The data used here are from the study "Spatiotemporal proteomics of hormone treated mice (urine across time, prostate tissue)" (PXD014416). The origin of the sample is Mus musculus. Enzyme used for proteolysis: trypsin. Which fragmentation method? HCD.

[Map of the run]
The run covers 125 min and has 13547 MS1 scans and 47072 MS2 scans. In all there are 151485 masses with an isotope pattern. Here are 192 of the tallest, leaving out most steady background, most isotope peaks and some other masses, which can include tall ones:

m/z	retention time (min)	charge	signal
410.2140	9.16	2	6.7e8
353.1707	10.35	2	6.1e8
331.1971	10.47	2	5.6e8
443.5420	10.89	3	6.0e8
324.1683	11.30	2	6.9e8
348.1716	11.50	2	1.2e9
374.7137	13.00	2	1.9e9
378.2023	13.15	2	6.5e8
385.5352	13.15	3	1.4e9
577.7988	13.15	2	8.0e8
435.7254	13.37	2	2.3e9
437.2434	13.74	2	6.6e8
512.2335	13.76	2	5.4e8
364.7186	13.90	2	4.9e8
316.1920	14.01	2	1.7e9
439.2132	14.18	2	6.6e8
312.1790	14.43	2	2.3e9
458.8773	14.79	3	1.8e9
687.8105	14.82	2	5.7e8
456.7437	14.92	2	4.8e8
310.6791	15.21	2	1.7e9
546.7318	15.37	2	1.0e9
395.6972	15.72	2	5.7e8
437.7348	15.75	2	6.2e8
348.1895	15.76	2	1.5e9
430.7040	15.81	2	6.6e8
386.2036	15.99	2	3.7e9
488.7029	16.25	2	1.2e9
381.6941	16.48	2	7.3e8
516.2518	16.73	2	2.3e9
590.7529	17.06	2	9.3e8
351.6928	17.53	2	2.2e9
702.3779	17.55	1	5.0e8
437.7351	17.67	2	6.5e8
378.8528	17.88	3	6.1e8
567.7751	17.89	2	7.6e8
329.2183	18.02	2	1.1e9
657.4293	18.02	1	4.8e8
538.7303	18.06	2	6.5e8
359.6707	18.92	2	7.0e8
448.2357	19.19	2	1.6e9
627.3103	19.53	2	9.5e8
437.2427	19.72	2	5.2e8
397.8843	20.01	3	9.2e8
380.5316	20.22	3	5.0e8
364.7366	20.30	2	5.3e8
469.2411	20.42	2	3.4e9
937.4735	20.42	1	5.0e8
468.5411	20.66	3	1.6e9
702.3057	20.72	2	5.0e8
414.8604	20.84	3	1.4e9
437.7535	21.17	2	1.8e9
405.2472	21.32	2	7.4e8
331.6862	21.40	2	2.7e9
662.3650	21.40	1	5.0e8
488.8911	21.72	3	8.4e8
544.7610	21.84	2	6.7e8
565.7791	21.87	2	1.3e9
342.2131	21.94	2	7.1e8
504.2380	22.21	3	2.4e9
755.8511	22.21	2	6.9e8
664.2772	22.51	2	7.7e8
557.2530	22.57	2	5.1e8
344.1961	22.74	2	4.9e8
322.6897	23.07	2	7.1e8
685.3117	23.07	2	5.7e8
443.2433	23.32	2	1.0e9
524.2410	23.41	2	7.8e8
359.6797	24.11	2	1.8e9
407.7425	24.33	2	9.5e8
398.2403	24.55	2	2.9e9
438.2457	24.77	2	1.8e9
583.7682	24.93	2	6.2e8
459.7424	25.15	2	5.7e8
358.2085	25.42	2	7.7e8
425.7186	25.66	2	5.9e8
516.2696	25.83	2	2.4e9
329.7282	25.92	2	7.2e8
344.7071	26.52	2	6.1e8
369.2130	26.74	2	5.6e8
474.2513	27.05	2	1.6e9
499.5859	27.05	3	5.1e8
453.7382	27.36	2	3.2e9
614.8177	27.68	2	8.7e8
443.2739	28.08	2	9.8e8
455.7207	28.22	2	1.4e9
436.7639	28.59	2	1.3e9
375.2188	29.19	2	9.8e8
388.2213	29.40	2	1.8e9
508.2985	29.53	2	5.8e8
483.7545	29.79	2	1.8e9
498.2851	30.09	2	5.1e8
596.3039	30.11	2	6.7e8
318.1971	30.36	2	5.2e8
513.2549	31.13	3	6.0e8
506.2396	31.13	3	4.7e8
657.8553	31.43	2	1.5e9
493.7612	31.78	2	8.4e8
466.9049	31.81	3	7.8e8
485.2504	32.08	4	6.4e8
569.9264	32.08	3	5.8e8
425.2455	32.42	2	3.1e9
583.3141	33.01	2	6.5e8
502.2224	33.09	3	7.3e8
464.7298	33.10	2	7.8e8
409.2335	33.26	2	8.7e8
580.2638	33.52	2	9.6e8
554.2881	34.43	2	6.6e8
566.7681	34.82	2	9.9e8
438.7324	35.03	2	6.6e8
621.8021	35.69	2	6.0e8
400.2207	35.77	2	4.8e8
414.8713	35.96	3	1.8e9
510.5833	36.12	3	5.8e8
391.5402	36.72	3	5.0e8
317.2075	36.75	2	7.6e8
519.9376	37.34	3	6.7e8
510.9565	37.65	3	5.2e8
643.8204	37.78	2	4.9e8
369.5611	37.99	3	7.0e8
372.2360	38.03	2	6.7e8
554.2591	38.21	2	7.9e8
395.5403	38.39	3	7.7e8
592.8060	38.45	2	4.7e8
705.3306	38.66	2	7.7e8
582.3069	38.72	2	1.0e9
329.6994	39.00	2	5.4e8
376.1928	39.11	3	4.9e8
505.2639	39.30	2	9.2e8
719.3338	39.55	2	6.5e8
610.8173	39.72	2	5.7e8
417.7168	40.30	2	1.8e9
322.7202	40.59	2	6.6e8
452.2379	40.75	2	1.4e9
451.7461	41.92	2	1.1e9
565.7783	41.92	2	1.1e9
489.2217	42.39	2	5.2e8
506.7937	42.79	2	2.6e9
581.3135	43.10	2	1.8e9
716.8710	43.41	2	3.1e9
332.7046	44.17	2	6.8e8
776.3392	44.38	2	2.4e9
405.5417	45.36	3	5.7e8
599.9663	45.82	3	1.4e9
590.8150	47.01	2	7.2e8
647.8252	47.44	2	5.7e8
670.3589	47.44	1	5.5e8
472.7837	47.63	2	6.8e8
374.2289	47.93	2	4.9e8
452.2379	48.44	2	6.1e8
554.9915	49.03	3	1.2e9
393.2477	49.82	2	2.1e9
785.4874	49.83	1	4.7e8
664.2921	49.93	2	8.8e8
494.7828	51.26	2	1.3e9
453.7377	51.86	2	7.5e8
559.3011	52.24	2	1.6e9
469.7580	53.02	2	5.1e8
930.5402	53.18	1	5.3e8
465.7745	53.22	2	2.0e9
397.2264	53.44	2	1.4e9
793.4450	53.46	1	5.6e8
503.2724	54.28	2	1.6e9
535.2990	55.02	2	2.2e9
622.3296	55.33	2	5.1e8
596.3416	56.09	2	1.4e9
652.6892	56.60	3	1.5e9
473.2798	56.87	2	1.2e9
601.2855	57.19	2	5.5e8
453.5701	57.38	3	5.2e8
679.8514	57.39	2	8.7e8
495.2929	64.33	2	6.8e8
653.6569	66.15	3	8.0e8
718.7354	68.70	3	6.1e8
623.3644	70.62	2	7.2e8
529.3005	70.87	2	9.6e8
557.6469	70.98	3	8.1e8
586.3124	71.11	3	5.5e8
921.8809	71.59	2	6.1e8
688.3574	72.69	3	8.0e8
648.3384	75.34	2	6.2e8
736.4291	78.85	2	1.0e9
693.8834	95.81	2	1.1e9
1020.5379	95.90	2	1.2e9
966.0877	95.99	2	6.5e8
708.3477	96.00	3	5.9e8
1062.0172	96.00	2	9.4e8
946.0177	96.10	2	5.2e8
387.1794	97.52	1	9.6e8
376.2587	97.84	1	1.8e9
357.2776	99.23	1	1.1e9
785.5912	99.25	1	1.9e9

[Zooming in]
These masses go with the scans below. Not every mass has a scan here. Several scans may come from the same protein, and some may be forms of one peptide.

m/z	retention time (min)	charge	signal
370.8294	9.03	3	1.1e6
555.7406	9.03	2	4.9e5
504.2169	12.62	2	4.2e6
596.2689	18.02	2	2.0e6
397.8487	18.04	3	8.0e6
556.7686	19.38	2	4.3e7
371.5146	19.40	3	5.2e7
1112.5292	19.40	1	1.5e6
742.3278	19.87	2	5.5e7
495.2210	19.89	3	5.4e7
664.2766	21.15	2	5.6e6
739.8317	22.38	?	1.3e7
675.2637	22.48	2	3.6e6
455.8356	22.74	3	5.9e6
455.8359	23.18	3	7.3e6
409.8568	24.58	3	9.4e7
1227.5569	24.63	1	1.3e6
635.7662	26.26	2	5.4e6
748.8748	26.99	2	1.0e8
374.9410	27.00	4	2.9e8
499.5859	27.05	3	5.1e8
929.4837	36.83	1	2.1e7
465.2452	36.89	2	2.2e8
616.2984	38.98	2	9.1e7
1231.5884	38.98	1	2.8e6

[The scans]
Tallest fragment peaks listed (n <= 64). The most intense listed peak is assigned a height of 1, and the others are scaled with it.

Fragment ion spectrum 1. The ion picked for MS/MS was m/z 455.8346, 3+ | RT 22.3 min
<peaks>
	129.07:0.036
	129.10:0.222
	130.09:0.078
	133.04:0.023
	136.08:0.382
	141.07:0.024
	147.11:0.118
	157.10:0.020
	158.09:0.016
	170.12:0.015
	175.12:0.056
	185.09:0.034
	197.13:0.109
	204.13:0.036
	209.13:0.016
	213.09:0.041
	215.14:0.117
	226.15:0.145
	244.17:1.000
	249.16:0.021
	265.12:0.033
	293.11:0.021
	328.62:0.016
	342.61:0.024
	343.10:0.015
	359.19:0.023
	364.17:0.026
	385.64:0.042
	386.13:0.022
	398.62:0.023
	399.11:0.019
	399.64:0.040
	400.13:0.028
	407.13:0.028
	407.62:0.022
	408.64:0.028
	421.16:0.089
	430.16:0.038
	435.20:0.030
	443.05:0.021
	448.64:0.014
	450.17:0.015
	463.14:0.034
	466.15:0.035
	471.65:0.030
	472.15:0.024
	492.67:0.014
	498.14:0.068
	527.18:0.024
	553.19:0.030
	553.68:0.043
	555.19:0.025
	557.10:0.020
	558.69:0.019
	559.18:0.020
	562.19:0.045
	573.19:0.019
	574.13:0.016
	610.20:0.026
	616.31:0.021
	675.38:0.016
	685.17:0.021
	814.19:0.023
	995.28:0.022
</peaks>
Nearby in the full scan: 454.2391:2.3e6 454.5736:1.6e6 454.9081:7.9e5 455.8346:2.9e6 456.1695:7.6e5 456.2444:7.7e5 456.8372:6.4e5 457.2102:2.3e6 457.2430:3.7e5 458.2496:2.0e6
Proposed sequence: ELYEENDAC(+57.02)GK, carrying a calcium ion in place of two protons (+37.947 Da) at an undetermined site
Certainty: fair, 65%
From: Mucin-2 (Fcgbpl1, E9PVG8), if the peptide is right
Assigned peaks: 136.08 is immonium Y, 129.10 is y1-H2O, 147.11 is y1, 215.14 is a2, 130.09 is y1-NH3, 562.19 is y9++, 553.68 is y9-NH3++, 204.13 is y2, 435.20 is y4, 471.65 is y8-H2O++, 472.15 is y8-NH3++, 133.04 is immonium C(cam), 573.19 is b4

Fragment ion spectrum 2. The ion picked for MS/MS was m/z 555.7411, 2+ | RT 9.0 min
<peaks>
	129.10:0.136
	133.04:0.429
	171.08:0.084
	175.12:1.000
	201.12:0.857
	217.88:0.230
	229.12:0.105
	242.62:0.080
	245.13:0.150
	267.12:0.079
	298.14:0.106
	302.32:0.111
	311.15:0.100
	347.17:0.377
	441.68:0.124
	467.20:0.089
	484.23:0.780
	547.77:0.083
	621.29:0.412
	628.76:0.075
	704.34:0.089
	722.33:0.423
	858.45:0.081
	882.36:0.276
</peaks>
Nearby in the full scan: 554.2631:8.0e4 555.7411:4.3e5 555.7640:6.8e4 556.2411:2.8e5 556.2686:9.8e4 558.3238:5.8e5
Proposed sequence: DLC(+57.02)THHGDR
Certainty: firm, 99%
From: Mucin-2 (Fcgbpl1, E9PVG8)
Assigned peaks: 175.12 is y1, 201.12 is a2, 484.23 is y4, 133.04 is immonium C(cam), 722.33 is y6, 621.29 is y5, 347.17 is y3, 882.36 is y7, 441.68 is y7++, 229.12 is b2, 311.15 is y5++, 467.20 is y4-NH3, 242.62 is y4++

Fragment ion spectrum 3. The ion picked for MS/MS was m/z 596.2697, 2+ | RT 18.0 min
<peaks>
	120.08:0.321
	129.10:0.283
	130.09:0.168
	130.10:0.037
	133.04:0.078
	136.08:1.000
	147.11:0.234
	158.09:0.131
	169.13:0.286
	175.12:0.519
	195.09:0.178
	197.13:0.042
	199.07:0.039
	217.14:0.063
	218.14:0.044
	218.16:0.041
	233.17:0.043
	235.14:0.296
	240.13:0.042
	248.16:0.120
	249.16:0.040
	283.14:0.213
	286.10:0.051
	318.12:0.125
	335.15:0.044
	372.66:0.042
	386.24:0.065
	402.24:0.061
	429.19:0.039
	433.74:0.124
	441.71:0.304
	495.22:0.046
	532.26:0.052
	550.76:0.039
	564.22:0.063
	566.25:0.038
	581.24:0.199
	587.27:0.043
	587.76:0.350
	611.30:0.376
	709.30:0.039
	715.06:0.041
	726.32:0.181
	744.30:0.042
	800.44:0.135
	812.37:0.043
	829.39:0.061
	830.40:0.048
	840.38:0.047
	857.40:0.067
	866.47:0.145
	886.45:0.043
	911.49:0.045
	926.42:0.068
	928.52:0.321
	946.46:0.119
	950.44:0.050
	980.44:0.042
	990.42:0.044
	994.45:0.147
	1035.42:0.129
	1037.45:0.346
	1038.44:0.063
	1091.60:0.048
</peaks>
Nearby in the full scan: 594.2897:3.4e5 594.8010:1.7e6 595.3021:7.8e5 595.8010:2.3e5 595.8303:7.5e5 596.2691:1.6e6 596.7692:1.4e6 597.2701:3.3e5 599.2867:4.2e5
Proposed sequence: HGDRDYLC(+57.02)R
Certainty: firm, 99%
From: Mucin-2 (Fcgbpl1, E9PVG8)
Assigned peaks: 136.08 is immonium Y, 175.12 is y1, 611.30 is y4, 587.76 is precursor-NH3++, 1037.45 is y8-NH3, 441.71 is y6++, 581.24 is b5, 726.32 is y5, 195.09 is b2, 158.09 is y1-NH3, 318.12 is y2-NH3, 133.04 is immonium C(cam), 857.40 is b7, 564.22 is b5-NH3, 335.15 is y2, 587.27 is precursor-H2O++, 372.66 is b6++, 744.30 is b6, 709.30 is y5-NH3, 429.19 is b7++

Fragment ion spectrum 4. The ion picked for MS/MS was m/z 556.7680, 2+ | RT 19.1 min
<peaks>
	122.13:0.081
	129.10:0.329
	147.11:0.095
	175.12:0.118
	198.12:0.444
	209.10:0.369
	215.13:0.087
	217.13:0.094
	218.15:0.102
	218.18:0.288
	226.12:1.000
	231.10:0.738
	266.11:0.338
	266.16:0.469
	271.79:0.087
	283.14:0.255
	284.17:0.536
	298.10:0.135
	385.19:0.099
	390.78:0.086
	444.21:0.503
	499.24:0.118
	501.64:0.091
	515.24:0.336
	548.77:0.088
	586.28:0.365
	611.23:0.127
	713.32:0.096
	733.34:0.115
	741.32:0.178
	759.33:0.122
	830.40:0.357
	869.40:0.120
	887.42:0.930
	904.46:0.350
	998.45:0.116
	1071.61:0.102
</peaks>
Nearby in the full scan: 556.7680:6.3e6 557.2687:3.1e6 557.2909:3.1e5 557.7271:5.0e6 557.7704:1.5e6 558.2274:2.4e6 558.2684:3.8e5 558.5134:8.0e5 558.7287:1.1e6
Proposed sequence: PQGPFAAC(+57.02)HK
Certainty: firm, 99%
From: Mucin-2 (Fcgbpl1, E9PVG8)
Assigned peaks: 226.12 is b2, 887.42 is y8, 284.17 is y2, 444.21 is y3, 266.16 is y2-H2O, 198.12 is a2, 586.28 is y5, 830.40 is y7, 266.11 is b3-NH3, 515.24 is y4, 129.10 is y1-H2O, 283.14 is b3, 298.10 is internal-C(+57.02)H, 998.45 is y9-NH3, 733.34 is y6, 147.11 is y1

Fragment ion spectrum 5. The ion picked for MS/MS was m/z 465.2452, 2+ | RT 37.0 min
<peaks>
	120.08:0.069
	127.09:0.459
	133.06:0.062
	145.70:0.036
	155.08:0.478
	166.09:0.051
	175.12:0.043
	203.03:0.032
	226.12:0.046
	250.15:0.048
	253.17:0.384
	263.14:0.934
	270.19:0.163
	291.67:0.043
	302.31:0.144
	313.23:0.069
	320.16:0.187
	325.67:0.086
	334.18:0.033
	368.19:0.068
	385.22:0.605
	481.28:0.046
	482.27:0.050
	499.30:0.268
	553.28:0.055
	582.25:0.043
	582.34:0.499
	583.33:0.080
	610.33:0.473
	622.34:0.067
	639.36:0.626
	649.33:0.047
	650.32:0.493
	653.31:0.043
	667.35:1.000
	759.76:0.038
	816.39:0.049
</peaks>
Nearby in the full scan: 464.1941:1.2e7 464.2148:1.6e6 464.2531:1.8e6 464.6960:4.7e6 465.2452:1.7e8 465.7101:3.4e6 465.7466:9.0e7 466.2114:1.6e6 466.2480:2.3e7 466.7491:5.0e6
Proposed sequence: IRDPQGPF
Certainty: firm, 99%
From: Mucin-2 (Fcgbpl1, E9PVG8)
Assigned peaks: 667.35 is b6, 263.14 is y2, 639.36 is a6, 385.22 is b3, 650.32 is b6-NH3, 155.08 is internal-GP, 610.33 is b5, 127.09 is internal-GP-CO, 253.17 is b2-NH3, 320.16 is y3, 270.19 is b2, 325.67 is b6-NH3++, 120.08 is immonium F, 368.19 is b3-NH3, 166.09 is y1, 482.27 is b4, 816.39 is y7, 649.33 is b6-H2O, 226.12 is internal-PQ, 334.18 is b6++

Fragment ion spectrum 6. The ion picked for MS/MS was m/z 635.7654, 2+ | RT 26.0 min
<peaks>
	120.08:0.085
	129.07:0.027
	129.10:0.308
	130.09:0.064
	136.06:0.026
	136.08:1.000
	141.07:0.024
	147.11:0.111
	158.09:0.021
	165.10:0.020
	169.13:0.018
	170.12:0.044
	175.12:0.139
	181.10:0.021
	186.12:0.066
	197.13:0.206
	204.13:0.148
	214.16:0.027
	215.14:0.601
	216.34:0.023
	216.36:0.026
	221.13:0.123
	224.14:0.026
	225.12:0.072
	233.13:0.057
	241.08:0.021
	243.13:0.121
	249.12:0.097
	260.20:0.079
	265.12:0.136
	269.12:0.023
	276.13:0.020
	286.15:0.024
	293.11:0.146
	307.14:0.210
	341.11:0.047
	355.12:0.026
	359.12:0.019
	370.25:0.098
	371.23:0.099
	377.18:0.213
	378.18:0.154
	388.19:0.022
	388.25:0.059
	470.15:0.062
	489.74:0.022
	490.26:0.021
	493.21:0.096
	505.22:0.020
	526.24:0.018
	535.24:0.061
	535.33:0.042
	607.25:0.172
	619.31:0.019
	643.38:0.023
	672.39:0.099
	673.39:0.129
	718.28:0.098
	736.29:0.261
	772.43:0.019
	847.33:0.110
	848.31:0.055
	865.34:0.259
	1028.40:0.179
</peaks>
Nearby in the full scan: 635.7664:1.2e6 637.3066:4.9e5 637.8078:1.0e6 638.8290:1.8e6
Proposed sequence: ELYEENDACGK
Certainty: firm, 99%
From: Mucin-2 (Fcgbpl1, E9PVG8)
Assigned peaks: 136.08 is immonium Y, 215.14 is a2, 129.10 is y1-H2O, 736.29 is y7, 865.34 is y8, 307.14 is y3, 1028.40 is y9, 607.25 is y6, 378.18 is y4, 204.13 is y2, 293.11 is internal-YE, 265.12 is internal-YE-CO, 243.13 is b2, 147.11 is y1, 847.33 is y8-H2O, 718.28 is y7-H2O, 493.21 is y5, 225.12 is b2-H2O, 186.12 is y2-H2O, 130.09 is y1-NH3, 535.24 is b4, 848.31 is y8-NH3, 341.11 is internal-END-H2O, 388.19 is b3-H2O, 359.12 is internal-END

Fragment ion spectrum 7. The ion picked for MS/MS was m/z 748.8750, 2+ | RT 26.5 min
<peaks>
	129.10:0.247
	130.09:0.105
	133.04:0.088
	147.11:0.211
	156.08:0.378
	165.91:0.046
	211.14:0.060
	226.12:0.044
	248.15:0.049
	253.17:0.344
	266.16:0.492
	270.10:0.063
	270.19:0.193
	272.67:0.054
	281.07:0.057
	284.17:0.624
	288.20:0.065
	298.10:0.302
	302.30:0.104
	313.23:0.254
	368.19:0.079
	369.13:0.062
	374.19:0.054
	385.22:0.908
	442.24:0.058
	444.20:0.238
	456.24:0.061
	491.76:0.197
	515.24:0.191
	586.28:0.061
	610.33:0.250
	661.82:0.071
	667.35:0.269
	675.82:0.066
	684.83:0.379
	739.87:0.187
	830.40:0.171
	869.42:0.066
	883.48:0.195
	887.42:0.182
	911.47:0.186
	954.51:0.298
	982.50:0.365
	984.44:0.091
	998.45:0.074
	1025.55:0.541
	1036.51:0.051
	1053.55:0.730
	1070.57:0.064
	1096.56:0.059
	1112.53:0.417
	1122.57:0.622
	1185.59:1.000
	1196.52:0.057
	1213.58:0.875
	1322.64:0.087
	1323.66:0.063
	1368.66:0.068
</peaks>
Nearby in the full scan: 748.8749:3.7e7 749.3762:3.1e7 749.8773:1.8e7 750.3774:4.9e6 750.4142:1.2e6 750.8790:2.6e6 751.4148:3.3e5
Compared with scan 4, the neutral mass is about 384.21 Da heavier. Shared peaks include scan 4's y1, y2, y3, y4, y5, y7 and y8. Shifted by that mass: scan 4's b2 to 610.33 (b5 here), b3 to 667.35 (b6 here).
Proposed sequence: IRDPQGPFAAC(+57.02)HK
Certainty: firm, 99%
From: Mucin-2 (Fcgbpl1, E9PVG8)
Assigned peaks: 1185.59 is a11, 385.22 is b3, 1213.58 is b11, 1053.55 is b10, 284.17 is y2, 1025.55 is a10, 266.16 is y2-H2O, 1112.53 is y10, 982.50 is b9, 253.17 is b2-NH3, 298.10 is internal-C(+57.02)H, 954.51 is a9, 667.35 is b6, 610.33 is b5, 129.10 is y1-H2O, 444.20 is y3, 147.11 is y1, 491.76 is b9++, 883.48 is a8, 270.19 is b2, 515.24 is y4, 739.87 is precursor-H2O++, 911.47 is b8, 887.42 is y8, 830.40 is y7, 130.09 is y1-NH3, 133.04 is immonium C(cam), 368.19 is b3-NH3, 998.45 is y9-NH3, 675.82 is b12++, 270.10 is internal-C(+57.02)H-CO, 369.13 is internal-AC(+57.02)H, 456.24 is b8++, 586.28 is y5, 374.19 is b7-NH3++, 1036.51 is b10-NH3, 226.12 is internal-PQ

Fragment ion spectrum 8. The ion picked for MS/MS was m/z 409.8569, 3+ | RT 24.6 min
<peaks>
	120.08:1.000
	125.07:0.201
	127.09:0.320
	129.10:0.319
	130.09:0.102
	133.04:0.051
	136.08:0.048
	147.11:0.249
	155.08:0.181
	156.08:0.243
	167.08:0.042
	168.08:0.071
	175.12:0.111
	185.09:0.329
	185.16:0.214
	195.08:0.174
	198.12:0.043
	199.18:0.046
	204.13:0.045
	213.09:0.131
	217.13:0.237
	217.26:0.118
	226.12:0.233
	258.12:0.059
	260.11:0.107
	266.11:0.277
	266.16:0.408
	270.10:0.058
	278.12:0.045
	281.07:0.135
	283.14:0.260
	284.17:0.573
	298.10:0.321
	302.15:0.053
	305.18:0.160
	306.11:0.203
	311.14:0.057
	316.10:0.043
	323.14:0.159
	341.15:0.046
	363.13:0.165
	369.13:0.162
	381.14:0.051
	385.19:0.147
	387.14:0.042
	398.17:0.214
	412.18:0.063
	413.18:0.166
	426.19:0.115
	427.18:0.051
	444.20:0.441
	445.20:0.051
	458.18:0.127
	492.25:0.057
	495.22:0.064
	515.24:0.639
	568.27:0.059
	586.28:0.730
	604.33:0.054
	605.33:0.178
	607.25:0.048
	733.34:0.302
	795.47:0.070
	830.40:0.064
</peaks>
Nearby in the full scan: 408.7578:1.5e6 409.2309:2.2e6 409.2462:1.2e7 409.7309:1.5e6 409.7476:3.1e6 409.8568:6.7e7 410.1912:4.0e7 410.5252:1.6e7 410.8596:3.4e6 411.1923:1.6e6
Relative to scan 4, the neutral mass is about 115.03 Da heavier. The peaks in common include that scan's y1, y2, y3, y4, y5, y6 and y7. Moved by the same mass: that scan's b2 to 341.15 (b3 here), b3 to 398.17 (b4 here).
Proposed sequence: DPQGPFAAC(+57.02)HK
Certainty: firm, 99%
From: Mucin-2 (Fcgbpl1, E9PVG8)
Assigned peaks: 120.08 is immonium F, 586.28 is y5, 515.24 is y4, 284.17 is y2, 444.20 is y3, 266.16 is y2-H2O, 185.09 is a2, 298.10 is internal-C(+57.02)H, 127.09 is internal-GP-CO, 129.10 is y1-H2O, 733.34 is y6, 283.14 is internal-PQG, 147.11 is y1, 226.12 is internal-PQ, 398.17 is b4, 155.08 is internal-GP, 195.08 is b2-H2O, 369.13 is internal-AC(+57.02)H, 323.14 is b3-H2O, 213.09 is b2, 426.19 is y3-H2O, 130.09 is y1-NH3, 830.40 is y7, 495.22 is b5, 258.12 is y4++, 270.10 is internal-C(+57.02)H-CO, 302.15 is internal-GPF, 381.14 is b4-NH3, 133.04 is immonium C(cam), 427.18 is y3-NH3, 341.15 is b3, 198.12 is internal-PQ-CO

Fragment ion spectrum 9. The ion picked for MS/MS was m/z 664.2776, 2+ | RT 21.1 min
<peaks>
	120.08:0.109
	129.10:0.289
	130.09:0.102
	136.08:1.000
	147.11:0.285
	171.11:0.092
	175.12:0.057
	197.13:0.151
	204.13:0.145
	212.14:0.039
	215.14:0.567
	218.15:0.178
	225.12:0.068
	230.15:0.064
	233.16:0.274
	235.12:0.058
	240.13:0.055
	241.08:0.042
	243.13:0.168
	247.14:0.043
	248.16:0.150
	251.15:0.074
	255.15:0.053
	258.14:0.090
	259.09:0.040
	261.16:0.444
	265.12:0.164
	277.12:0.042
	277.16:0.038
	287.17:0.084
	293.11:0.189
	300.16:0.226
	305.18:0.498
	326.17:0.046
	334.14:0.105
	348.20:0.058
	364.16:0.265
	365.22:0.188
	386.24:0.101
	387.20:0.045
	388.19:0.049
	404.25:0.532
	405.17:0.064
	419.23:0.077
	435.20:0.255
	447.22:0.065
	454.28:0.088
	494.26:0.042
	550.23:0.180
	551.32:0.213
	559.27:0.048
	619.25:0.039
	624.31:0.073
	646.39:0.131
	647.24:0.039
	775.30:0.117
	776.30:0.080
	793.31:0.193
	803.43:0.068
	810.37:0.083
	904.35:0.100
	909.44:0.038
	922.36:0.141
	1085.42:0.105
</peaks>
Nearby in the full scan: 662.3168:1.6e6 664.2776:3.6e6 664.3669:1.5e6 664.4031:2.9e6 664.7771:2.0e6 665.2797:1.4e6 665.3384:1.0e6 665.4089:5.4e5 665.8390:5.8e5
Against scan 6, this peptide measures about 57.02 Da heavier. Recurring here: that scan's b2, y1 and y2. Shifted by that mass: scan 6's y3 to 364.16, y4 to 435.20, y5 to 550.23, y7 to 793.31, y8 to 922.36.
Proposed sequence: ELYEENDAC(+57.02)GK
Certainty: firm, 99%
From: Mucin-2 (Fcgbpl1, E9PVG8)
Assigned peaks: 136.08 is immonium Y, 215.14 is a2, 129.10 is y1-H2O, 147.11 is y1, 364.16 is y3, 435.20 is y4, 793.31 is y7, 293.11 is internal-YE, 550.23 is y5, 243.13 is b2, 265.12 is internal-YE-CO, 204.13 is y2, 922.36 is y8, 775.30 is y7-H2O, 1085.42 is y9, 130.09 is y1-NH3, 904.35 is y8-H2O, 225.12 is b2-H2O, 388.19 is b3-H2O, 241.08 is internal-EE-H2O, 259.09 is internal-EE, 647.24 is y6-NH3, 277.16 is internal-LY

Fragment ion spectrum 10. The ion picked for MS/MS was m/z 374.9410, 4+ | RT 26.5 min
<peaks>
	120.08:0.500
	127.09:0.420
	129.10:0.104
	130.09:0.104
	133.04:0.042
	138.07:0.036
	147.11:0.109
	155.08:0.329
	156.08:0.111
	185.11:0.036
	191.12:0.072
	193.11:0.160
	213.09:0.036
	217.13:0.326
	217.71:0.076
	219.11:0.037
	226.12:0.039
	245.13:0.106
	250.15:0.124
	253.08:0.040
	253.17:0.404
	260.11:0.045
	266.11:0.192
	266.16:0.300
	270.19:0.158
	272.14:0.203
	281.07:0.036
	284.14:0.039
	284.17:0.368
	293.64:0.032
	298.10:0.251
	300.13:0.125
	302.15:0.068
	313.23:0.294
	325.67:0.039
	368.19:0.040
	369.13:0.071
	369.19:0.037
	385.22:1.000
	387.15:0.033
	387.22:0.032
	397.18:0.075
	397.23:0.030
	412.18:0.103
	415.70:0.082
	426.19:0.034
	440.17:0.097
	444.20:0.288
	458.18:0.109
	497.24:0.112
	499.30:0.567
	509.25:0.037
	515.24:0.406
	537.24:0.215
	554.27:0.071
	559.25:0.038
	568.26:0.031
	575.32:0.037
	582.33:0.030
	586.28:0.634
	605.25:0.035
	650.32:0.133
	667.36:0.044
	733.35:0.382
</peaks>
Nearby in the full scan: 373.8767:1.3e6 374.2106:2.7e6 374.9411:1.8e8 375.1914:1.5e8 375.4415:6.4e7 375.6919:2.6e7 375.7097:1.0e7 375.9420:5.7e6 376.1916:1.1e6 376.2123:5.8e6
The same neutral mass as scan 7, at another charge and at about the same time. Shared peaks include that scan's b2, b3, b6, y1, y2, y3, y4 and y5.
Proposed sequence: IRDPQGPFAAC(+57.02)HK
Certainty: firm, 99%
From: Mucin-2 (Fcgbpl1, E9PVG8)
Assigned peaks: 385.22 is b3, 586.28 is y5, 120.08 is immonium F, 127.09 is b2-NH3++, 515.24 is y4, 253.17 is b2-NH3, 733.35 is y6, 284.17 is y2, 155.08 is internal-GP, 217.13 is internal-PF-CO, 266.16 is y2-H2O, 444.20 is y3, 298.10 is internal-C(+57.02)H, 272.14 is internal-RD, 193.11 is b3++, 270.19 is b2, 650.32 is b6-NH3, 147.11 is y1, 245.13 is internal-PF, 129.10 is y1-H2O, 130.09 is y1-NH3, 440.17 is internal-AAC(+57.02)H, 415.70 is y7++, 191.12 is internal-FA-CO, 369.13 is internal-AC(+57.02)H, 302.15 is internal-GPF, 667.36 is b6, 133.04 is immonium C(cam), 368.19 is b3-NH3, 325.67 is b6-NH3++, 226.12 is internal-PQ, 369.19 is internal-RDP, 219.11 is internal-FA, 213.09 is internal-DP, 426.19 is y3-H2O, 293.64 is y5++

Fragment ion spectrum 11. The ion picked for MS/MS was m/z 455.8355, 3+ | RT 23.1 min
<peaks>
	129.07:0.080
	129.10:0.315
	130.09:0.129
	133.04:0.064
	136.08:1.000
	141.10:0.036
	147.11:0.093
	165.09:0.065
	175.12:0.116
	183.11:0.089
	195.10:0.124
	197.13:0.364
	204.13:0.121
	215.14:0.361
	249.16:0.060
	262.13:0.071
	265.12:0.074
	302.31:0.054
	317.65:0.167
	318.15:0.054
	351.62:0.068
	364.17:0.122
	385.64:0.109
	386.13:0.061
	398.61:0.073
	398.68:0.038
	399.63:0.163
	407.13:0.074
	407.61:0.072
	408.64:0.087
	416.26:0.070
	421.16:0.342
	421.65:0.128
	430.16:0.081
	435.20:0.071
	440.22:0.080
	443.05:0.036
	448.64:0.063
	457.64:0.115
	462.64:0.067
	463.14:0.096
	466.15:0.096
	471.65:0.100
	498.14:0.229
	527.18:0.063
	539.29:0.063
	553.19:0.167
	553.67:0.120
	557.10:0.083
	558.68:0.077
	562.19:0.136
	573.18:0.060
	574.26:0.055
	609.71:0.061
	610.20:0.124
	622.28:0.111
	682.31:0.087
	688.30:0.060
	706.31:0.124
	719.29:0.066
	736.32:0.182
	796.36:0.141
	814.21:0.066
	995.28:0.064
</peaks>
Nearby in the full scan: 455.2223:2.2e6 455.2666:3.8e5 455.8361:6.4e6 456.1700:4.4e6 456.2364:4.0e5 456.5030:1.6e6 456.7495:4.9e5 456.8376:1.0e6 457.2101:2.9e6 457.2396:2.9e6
Against scan 9, this peptide measures about 37.94 Da heavier. Recurring here: scan 9's y1, y2, y3 and y4.
Proposed sequence: ELYEENDAC(+57.02)GK + a calcium ion in place of two protons (+37.947 Da) (site open)
Certainty: good, 90%
From: Mucin-2 (Fcgbpl1, E9PVG8)
Assigned peaks: 136.08 is immonium Y, 215.14 is a2, 129.10 is y1-H2O, 553.19 is y9-H2O++, 562.19 is y9++, 130.09 is y1-NH3, 364.17 is y3, 204.13 is y2, 553.67 is y9-NH3++, 471.65 is y8-H2O++, 147.11 is y1, 435.20 is y4, 133.04 is immonium C(cam), 573.18 is b4

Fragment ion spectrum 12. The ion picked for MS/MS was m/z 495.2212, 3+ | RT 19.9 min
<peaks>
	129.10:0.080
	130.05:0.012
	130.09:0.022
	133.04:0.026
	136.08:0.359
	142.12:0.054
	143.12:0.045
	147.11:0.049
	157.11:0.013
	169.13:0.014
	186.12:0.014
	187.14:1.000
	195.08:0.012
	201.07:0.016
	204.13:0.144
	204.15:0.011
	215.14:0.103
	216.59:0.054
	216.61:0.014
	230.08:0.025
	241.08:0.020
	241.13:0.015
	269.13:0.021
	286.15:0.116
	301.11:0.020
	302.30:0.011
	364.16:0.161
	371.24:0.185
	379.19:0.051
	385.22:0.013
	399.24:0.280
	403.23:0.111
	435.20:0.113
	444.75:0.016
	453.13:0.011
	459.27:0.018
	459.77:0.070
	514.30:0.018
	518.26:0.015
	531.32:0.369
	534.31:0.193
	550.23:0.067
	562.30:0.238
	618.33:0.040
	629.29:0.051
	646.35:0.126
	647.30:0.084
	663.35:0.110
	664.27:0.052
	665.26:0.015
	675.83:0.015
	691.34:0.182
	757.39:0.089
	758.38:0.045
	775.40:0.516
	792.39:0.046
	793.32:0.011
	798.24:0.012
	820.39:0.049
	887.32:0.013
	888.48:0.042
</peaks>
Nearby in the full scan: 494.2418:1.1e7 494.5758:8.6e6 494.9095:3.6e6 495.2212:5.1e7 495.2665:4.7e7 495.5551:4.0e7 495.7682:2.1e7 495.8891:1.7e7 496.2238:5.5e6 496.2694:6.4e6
Against scan 9, this peptide measures about 156.10 Da heavier. Shared peaks include that scan's y1, y2, y3, y4, y5 and y7. Moved by the same mass: scan 9's b2 to 399.24 (b3 here).
Proposed sequence: RELYEENDAC(+57.02)GK
Certainty: firm, 99%
From: Mucin-2 (Fcgbpl1, E9PVG8)
Assigned peaks: 136.08 is immonium Y, 399.24 is b3, 562.30 is b4, 534.31 is a4, 371.24 is a3, 691.34 is b5, 364.16 is y3, 204.13 is y2, 286.15 is b2, 435.20 is y4, 663.35 is a5, 129.10 is y1-H2O, 550.23 is y5, 664.27 is y6, 147.11 is y1, 820.39 is b6, 792.39 is a6, 133.04 is immonium C(cam), 130.09 is y1-NH3, 269.13 is b2-NH3, 301.11 is internal-NDA, 186.12 is y2-H2O, 793.32 is y7

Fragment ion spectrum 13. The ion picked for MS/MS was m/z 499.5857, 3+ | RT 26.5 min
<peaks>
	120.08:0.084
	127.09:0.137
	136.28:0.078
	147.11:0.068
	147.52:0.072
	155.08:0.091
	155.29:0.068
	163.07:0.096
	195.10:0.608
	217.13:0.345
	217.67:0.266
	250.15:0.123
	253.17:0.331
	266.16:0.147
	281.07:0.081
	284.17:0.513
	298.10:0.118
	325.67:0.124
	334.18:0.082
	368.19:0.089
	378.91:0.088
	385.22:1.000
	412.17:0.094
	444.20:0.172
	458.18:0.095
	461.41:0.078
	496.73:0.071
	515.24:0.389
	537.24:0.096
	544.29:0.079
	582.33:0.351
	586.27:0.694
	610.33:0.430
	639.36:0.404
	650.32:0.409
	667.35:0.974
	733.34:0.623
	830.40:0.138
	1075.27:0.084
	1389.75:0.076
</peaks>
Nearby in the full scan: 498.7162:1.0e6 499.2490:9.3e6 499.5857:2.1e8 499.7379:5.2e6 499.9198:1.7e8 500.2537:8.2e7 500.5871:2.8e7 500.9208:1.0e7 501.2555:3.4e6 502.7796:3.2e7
Same neutral mass as scan 7, at another charge and at about the same time. Recurring here: scan 7's b5, b6, y1, y2, y3, y4, y5 and y7.
Proposed sequence: IRDPQGPFAAC(+57.02)HK
Certainty: firm, 99%
From: Mucin-2 (Fcgbpl1, E9PVG8)
Assigned peaks: 385.22 is b3, 667.35 is b6, 586.27 is y5, 733.34 is y6, 284.17 is y2, 610.33 is b5, 650.32 is b6-NH3, 639.36 is a6, 515.24 is y4, 582.33 is a5, 253.17 is b2-NH3, 444.20 is y3, 266.16 is y2-H2O, 830.40 is y7, 127.09 is b2-NH3++, 325.67 is b6-NH3++, 298.10 is internal-C(+57.02)H, 155.08 is internal-GP, 368.19 is b3-NH3, 120.08 is immonium F, 334.18 is b6++, 147.11 is y1

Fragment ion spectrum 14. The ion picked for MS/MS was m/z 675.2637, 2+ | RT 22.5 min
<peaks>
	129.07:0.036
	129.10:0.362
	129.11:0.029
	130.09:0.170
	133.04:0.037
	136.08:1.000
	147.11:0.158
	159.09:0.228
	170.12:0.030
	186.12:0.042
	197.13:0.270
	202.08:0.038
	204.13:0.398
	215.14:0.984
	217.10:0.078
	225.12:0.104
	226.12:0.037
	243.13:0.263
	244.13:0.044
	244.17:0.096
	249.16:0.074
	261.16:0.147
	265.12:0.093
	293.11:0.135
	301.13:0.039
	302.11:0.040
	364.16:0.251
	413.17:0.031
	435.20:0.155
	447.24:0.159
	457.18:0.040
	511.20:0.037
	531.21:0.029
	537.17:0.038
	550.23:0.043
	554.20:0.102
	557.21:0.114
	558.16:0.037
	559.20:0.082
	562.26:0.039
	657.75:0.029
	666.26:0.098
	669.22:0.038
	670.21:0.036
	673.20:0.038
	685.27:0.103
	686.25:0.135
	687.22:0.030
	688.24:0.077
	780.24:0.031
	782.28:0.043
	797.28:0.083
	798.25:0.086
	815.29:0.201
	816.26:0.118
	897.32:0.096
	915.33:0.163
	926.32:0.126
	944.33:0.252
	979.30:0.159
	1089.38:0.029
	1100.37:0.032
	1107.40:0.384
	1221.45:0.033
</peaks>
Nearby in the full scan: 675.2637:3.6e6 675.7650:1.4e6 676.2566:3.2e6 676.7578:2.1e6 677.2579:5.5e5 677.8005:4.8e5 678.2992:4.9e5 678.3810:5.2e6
Relative to scan 9, this peptide measures about 21.97 Da heavier. Recurring here: scan 9's b2, y1, y2, y3, y4 and y5. Shifted by that mass: scan 9's y7 to 815.29, y8 to 944.33, y9 to 1107.40.
Proposed sequence: ELYEENDAC(+57.02)GK with a sodium ion in place of a proton (+21.982 Da) (unlocalised)
Certainty: good, 90%
From: Mucin-2 (Fcgbpl1, E9PVG8)
Assigned peaks: 136.08 is immonium Y, 215.14 is a2, 204.13 is y2, 1107.40 is y9, 129.10 is y1-H2O, 243.13 is b2, 944.33 is y8, 364.16 is y3, 815.29 is y7, 130.09 is y1-NH3, 915.33 is b7, 147.11 is y1, 435.20 is y4, 293.11 is internal-YE, 926.32 is y8-H2O, 225.12 is b2-H2O, 554.20 is y9++, 666.26 is precursor-H2O++, 897.32 is b7-H2O, 265.12 is internal-YE-CO, 797.28 is y7-H2O, 550.23 is y5, 186.12 is y2-H2O, 133.04 is immonium C(cam), 1089.38 is y9-H2O

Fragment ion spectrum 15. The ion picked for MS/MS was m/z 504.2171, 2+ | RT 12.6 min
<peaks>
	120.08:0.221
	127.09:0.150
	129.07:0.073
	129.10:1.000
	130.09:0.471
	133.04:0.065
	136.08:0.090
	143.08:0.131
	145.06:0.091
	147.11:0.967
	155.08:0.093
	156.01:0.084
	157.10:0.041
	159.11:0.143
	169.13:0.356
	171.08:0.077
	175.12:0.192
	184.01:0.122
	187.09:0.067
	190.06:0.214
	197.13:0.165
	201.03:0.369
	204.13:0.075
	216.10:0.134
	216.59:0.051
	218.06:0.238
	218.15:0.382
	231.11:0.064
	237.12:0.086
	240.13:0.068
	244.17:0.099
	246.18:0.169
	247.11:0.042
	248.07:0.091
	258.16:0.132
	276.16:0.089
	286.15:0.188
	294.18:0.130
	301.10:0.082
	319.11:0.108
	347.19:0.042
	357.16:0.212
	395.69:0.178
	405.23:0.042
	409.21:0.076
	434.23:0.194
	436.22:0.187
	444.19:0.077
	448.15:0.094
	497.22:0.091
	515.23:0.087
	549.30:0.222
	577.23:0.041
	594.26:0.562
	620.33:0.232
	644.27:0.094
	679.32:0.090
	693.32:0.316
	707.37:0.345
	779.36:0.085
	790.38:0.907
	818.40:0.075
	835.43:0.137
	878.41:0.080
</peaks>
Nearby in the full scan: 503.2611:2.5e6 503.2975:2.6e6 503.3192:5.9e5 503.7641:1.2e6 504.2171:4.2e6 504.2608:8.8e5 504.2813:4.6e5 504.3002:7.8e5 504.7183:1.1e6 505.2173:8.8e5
Proposed sequence: GC(+57.02)PVC(+57.02)SAEK
Certainty: firm, 99%
From: Mucin-2 (Fcgbpl1, E9PVG8)
Assigned peaks: 129.10 is y1-H2O, 147.11 is y1, 790.38 is y7, 594.26 is y5, 130.09 is y1-NH3, 693.32 is y6, 218.06 is b2, 190.06 is a2, 357.16 is internal-C(+57.02)PV, 434.23 is y4, 395.69 is y7++, 319.11 is internal-C(+57.02)SA, 448.15 is internal-C(+57.02)SAE, 644.27 is internal-PVC(+57.02)SAE, 276.16 is y2, 515.23 is internal-PVC(+57.02)SA, 301.10 is internal-C(+57.02)SA-H2O, 444.19 is internal-PVC(+57.02)S, 133.04 is immonium C(cam), 347.19 is y3, 577.23 is y5-NH3

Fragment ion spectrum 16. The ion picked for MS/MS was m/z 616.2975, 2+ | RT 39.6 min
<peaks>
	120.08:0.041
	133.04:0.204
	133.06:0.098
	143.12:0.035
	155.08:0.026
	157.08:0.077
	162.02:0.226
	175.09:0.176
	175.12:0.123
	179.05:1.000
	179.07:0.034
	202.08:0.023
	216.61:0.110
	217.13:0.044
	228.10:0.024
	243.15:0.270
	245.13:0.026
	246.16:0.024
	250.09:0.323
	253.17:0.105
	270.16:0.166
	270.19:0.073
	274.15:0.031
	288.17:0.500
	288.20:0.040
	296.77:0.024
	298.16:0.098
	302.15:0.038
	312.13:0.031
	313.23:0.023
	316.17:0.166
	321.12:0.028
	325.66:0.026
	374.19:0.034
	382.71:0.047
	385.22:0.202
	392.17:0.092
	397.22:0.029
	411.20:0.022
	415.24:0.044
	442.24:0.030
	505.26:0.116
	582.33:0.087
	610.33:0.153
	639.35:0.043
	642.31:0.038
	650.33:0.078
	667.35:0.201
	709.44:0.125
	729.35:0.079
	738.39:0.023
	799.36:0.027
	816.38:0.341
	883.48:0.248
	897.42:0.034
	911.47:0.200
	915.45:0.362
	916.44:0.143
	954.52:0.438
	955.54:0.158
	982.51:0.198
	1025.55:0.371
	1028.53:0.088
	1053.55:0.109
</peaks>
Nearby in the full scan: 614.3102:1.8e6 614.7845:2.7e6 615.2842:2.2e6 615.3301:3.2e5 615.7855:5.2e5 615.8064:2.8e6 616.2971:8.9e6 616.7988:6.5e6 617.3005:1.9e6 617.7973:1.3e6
Relative to scan 10, the neutral mass is about 265.15 Da lighter. Recurring here: scan 10's b2, b3 and b6. Shifted by that mass: scan 10's y3 to 179.05 (y1 here), y4 to 250.09 (y2 here), y5 to 321.12 (y3 here).
Proposed sequence: IRDPQGPFAAC(+57.02)
Certainty: firm, 99%
From: Mucin-2 (Fcgbpl1, E9PVG8)
Assigned peaks: 179.05 is y1, 954.52 is a9, 1025.55 is a10, 250.09 is y2, 883.48 is a8, 133.04 is immonium C(cam), 385.22 is b3, 667.35 is b6, 911.47 is b8, 982.51 is b9, 316.17 is internal-PFA, 610.33 is b5, 1053.55 is b10, 253.17 is b2-NH3, 582.33 is a5, 650.33 is b6-NH3, 270.19 is b2, 382.71 is b7++, 639.35 is a6, 120.08 is immonium F, 302.15 is internal-GPF, 374.19 is b7-NH3++, 321.12 is y3, 325.66 is b6-NH3++

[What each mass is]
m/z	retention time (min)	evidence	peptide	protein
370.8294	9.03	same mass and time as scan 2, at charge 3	DLC(+57.02)THHGDR	Fcgbpl1
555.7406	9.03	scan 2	DLC(+57.02)THHGDR	Fcgbpl1
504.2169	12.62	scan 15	GC(+57.02)PVC(+57.02)SAEK	Fcgbpl1
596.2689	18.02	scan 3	HGDRDYLC(+57.02)R	Fcgbpl1
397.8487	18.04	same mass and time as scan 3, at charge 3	HGDRDYLC(+57.02)R	Fcgbpl1
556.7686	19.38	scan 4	PQGPFAAC(+57.02)HK	Fcgbpl1
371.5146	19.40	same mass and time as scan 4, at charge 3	PQGPFAAC(+57.02)HK	Fcgbpl1
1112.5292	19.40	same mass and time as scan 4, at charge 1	PQGPFAAC(+57.02)HK	Fcgbpl1
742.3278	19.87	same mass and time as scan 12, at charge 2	RELYEENDAC(+57.02)GK	Fcgbpl1
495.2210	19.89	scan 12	RELYEENDAC(+57.02)GK	Fcgbpl1
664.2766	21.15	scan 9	ELYEENDAC(+57.02)GK	Fcgbpl1
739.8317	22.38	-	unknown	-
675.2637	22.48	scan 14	ELYEENDAC(+57.02)GK and a sodium ion in place of a proton (+21.982 Da), position not fixed by the fragments	Fcgbpl1
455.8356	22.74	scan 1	ELYEENDAC(+57.02)GK with a calcium ion in place of two protons (+37.947 Da) (unlocalised) (uncertain)	Fcgbpl1, if the peptide is right
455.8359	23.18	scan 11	ELYEENDAC(+57.02)GK + a calcium ion in place of two protons (+37.947 Da) (site open)	Fcgbpl1
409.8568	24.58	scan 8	DPQGPFAAC(+57.02)HK	Fcgbpl1
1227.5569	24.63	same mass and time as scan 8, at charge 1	DPQGPFAAC(+57.02)HK	Fcgbpl1
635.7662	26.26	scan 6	ELYEENDACGK	Fcgbpl1
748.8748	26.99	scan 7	IRDPQGPFAAC(+57.02)HK	Fcgbpl1
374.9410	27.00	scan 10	IRDPQGPFAAC(+57.02)HK	Fcgbpl1
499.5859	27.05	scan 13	IRDPQGPFAAC(+57.02)HK	Fcgbpl1
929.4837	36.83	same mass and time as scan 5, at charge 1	IRDPQGPF	Fcgbpl1
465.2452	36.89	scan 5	IRDPQGPF	Fcgbpl1
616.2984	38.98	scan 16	IRDPQGPFAAC(+57.02)	Fcgbpl1
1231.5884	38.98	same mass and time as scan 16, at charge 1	IRDPQGPFAAC(+57.02)	Fcgbpl1

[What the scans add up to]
- Scans 2, 3, 4, 5, 6, 7, 8, 9, 10, 11, 12, 13, 14, 15 and 16: 10 peptides of Mucin-2 (Fcgbpl1, E9PVG8). These scans cover residues 2208-2241 and 2255-2268 of its 2581 residues. Scan 1 may belong here too.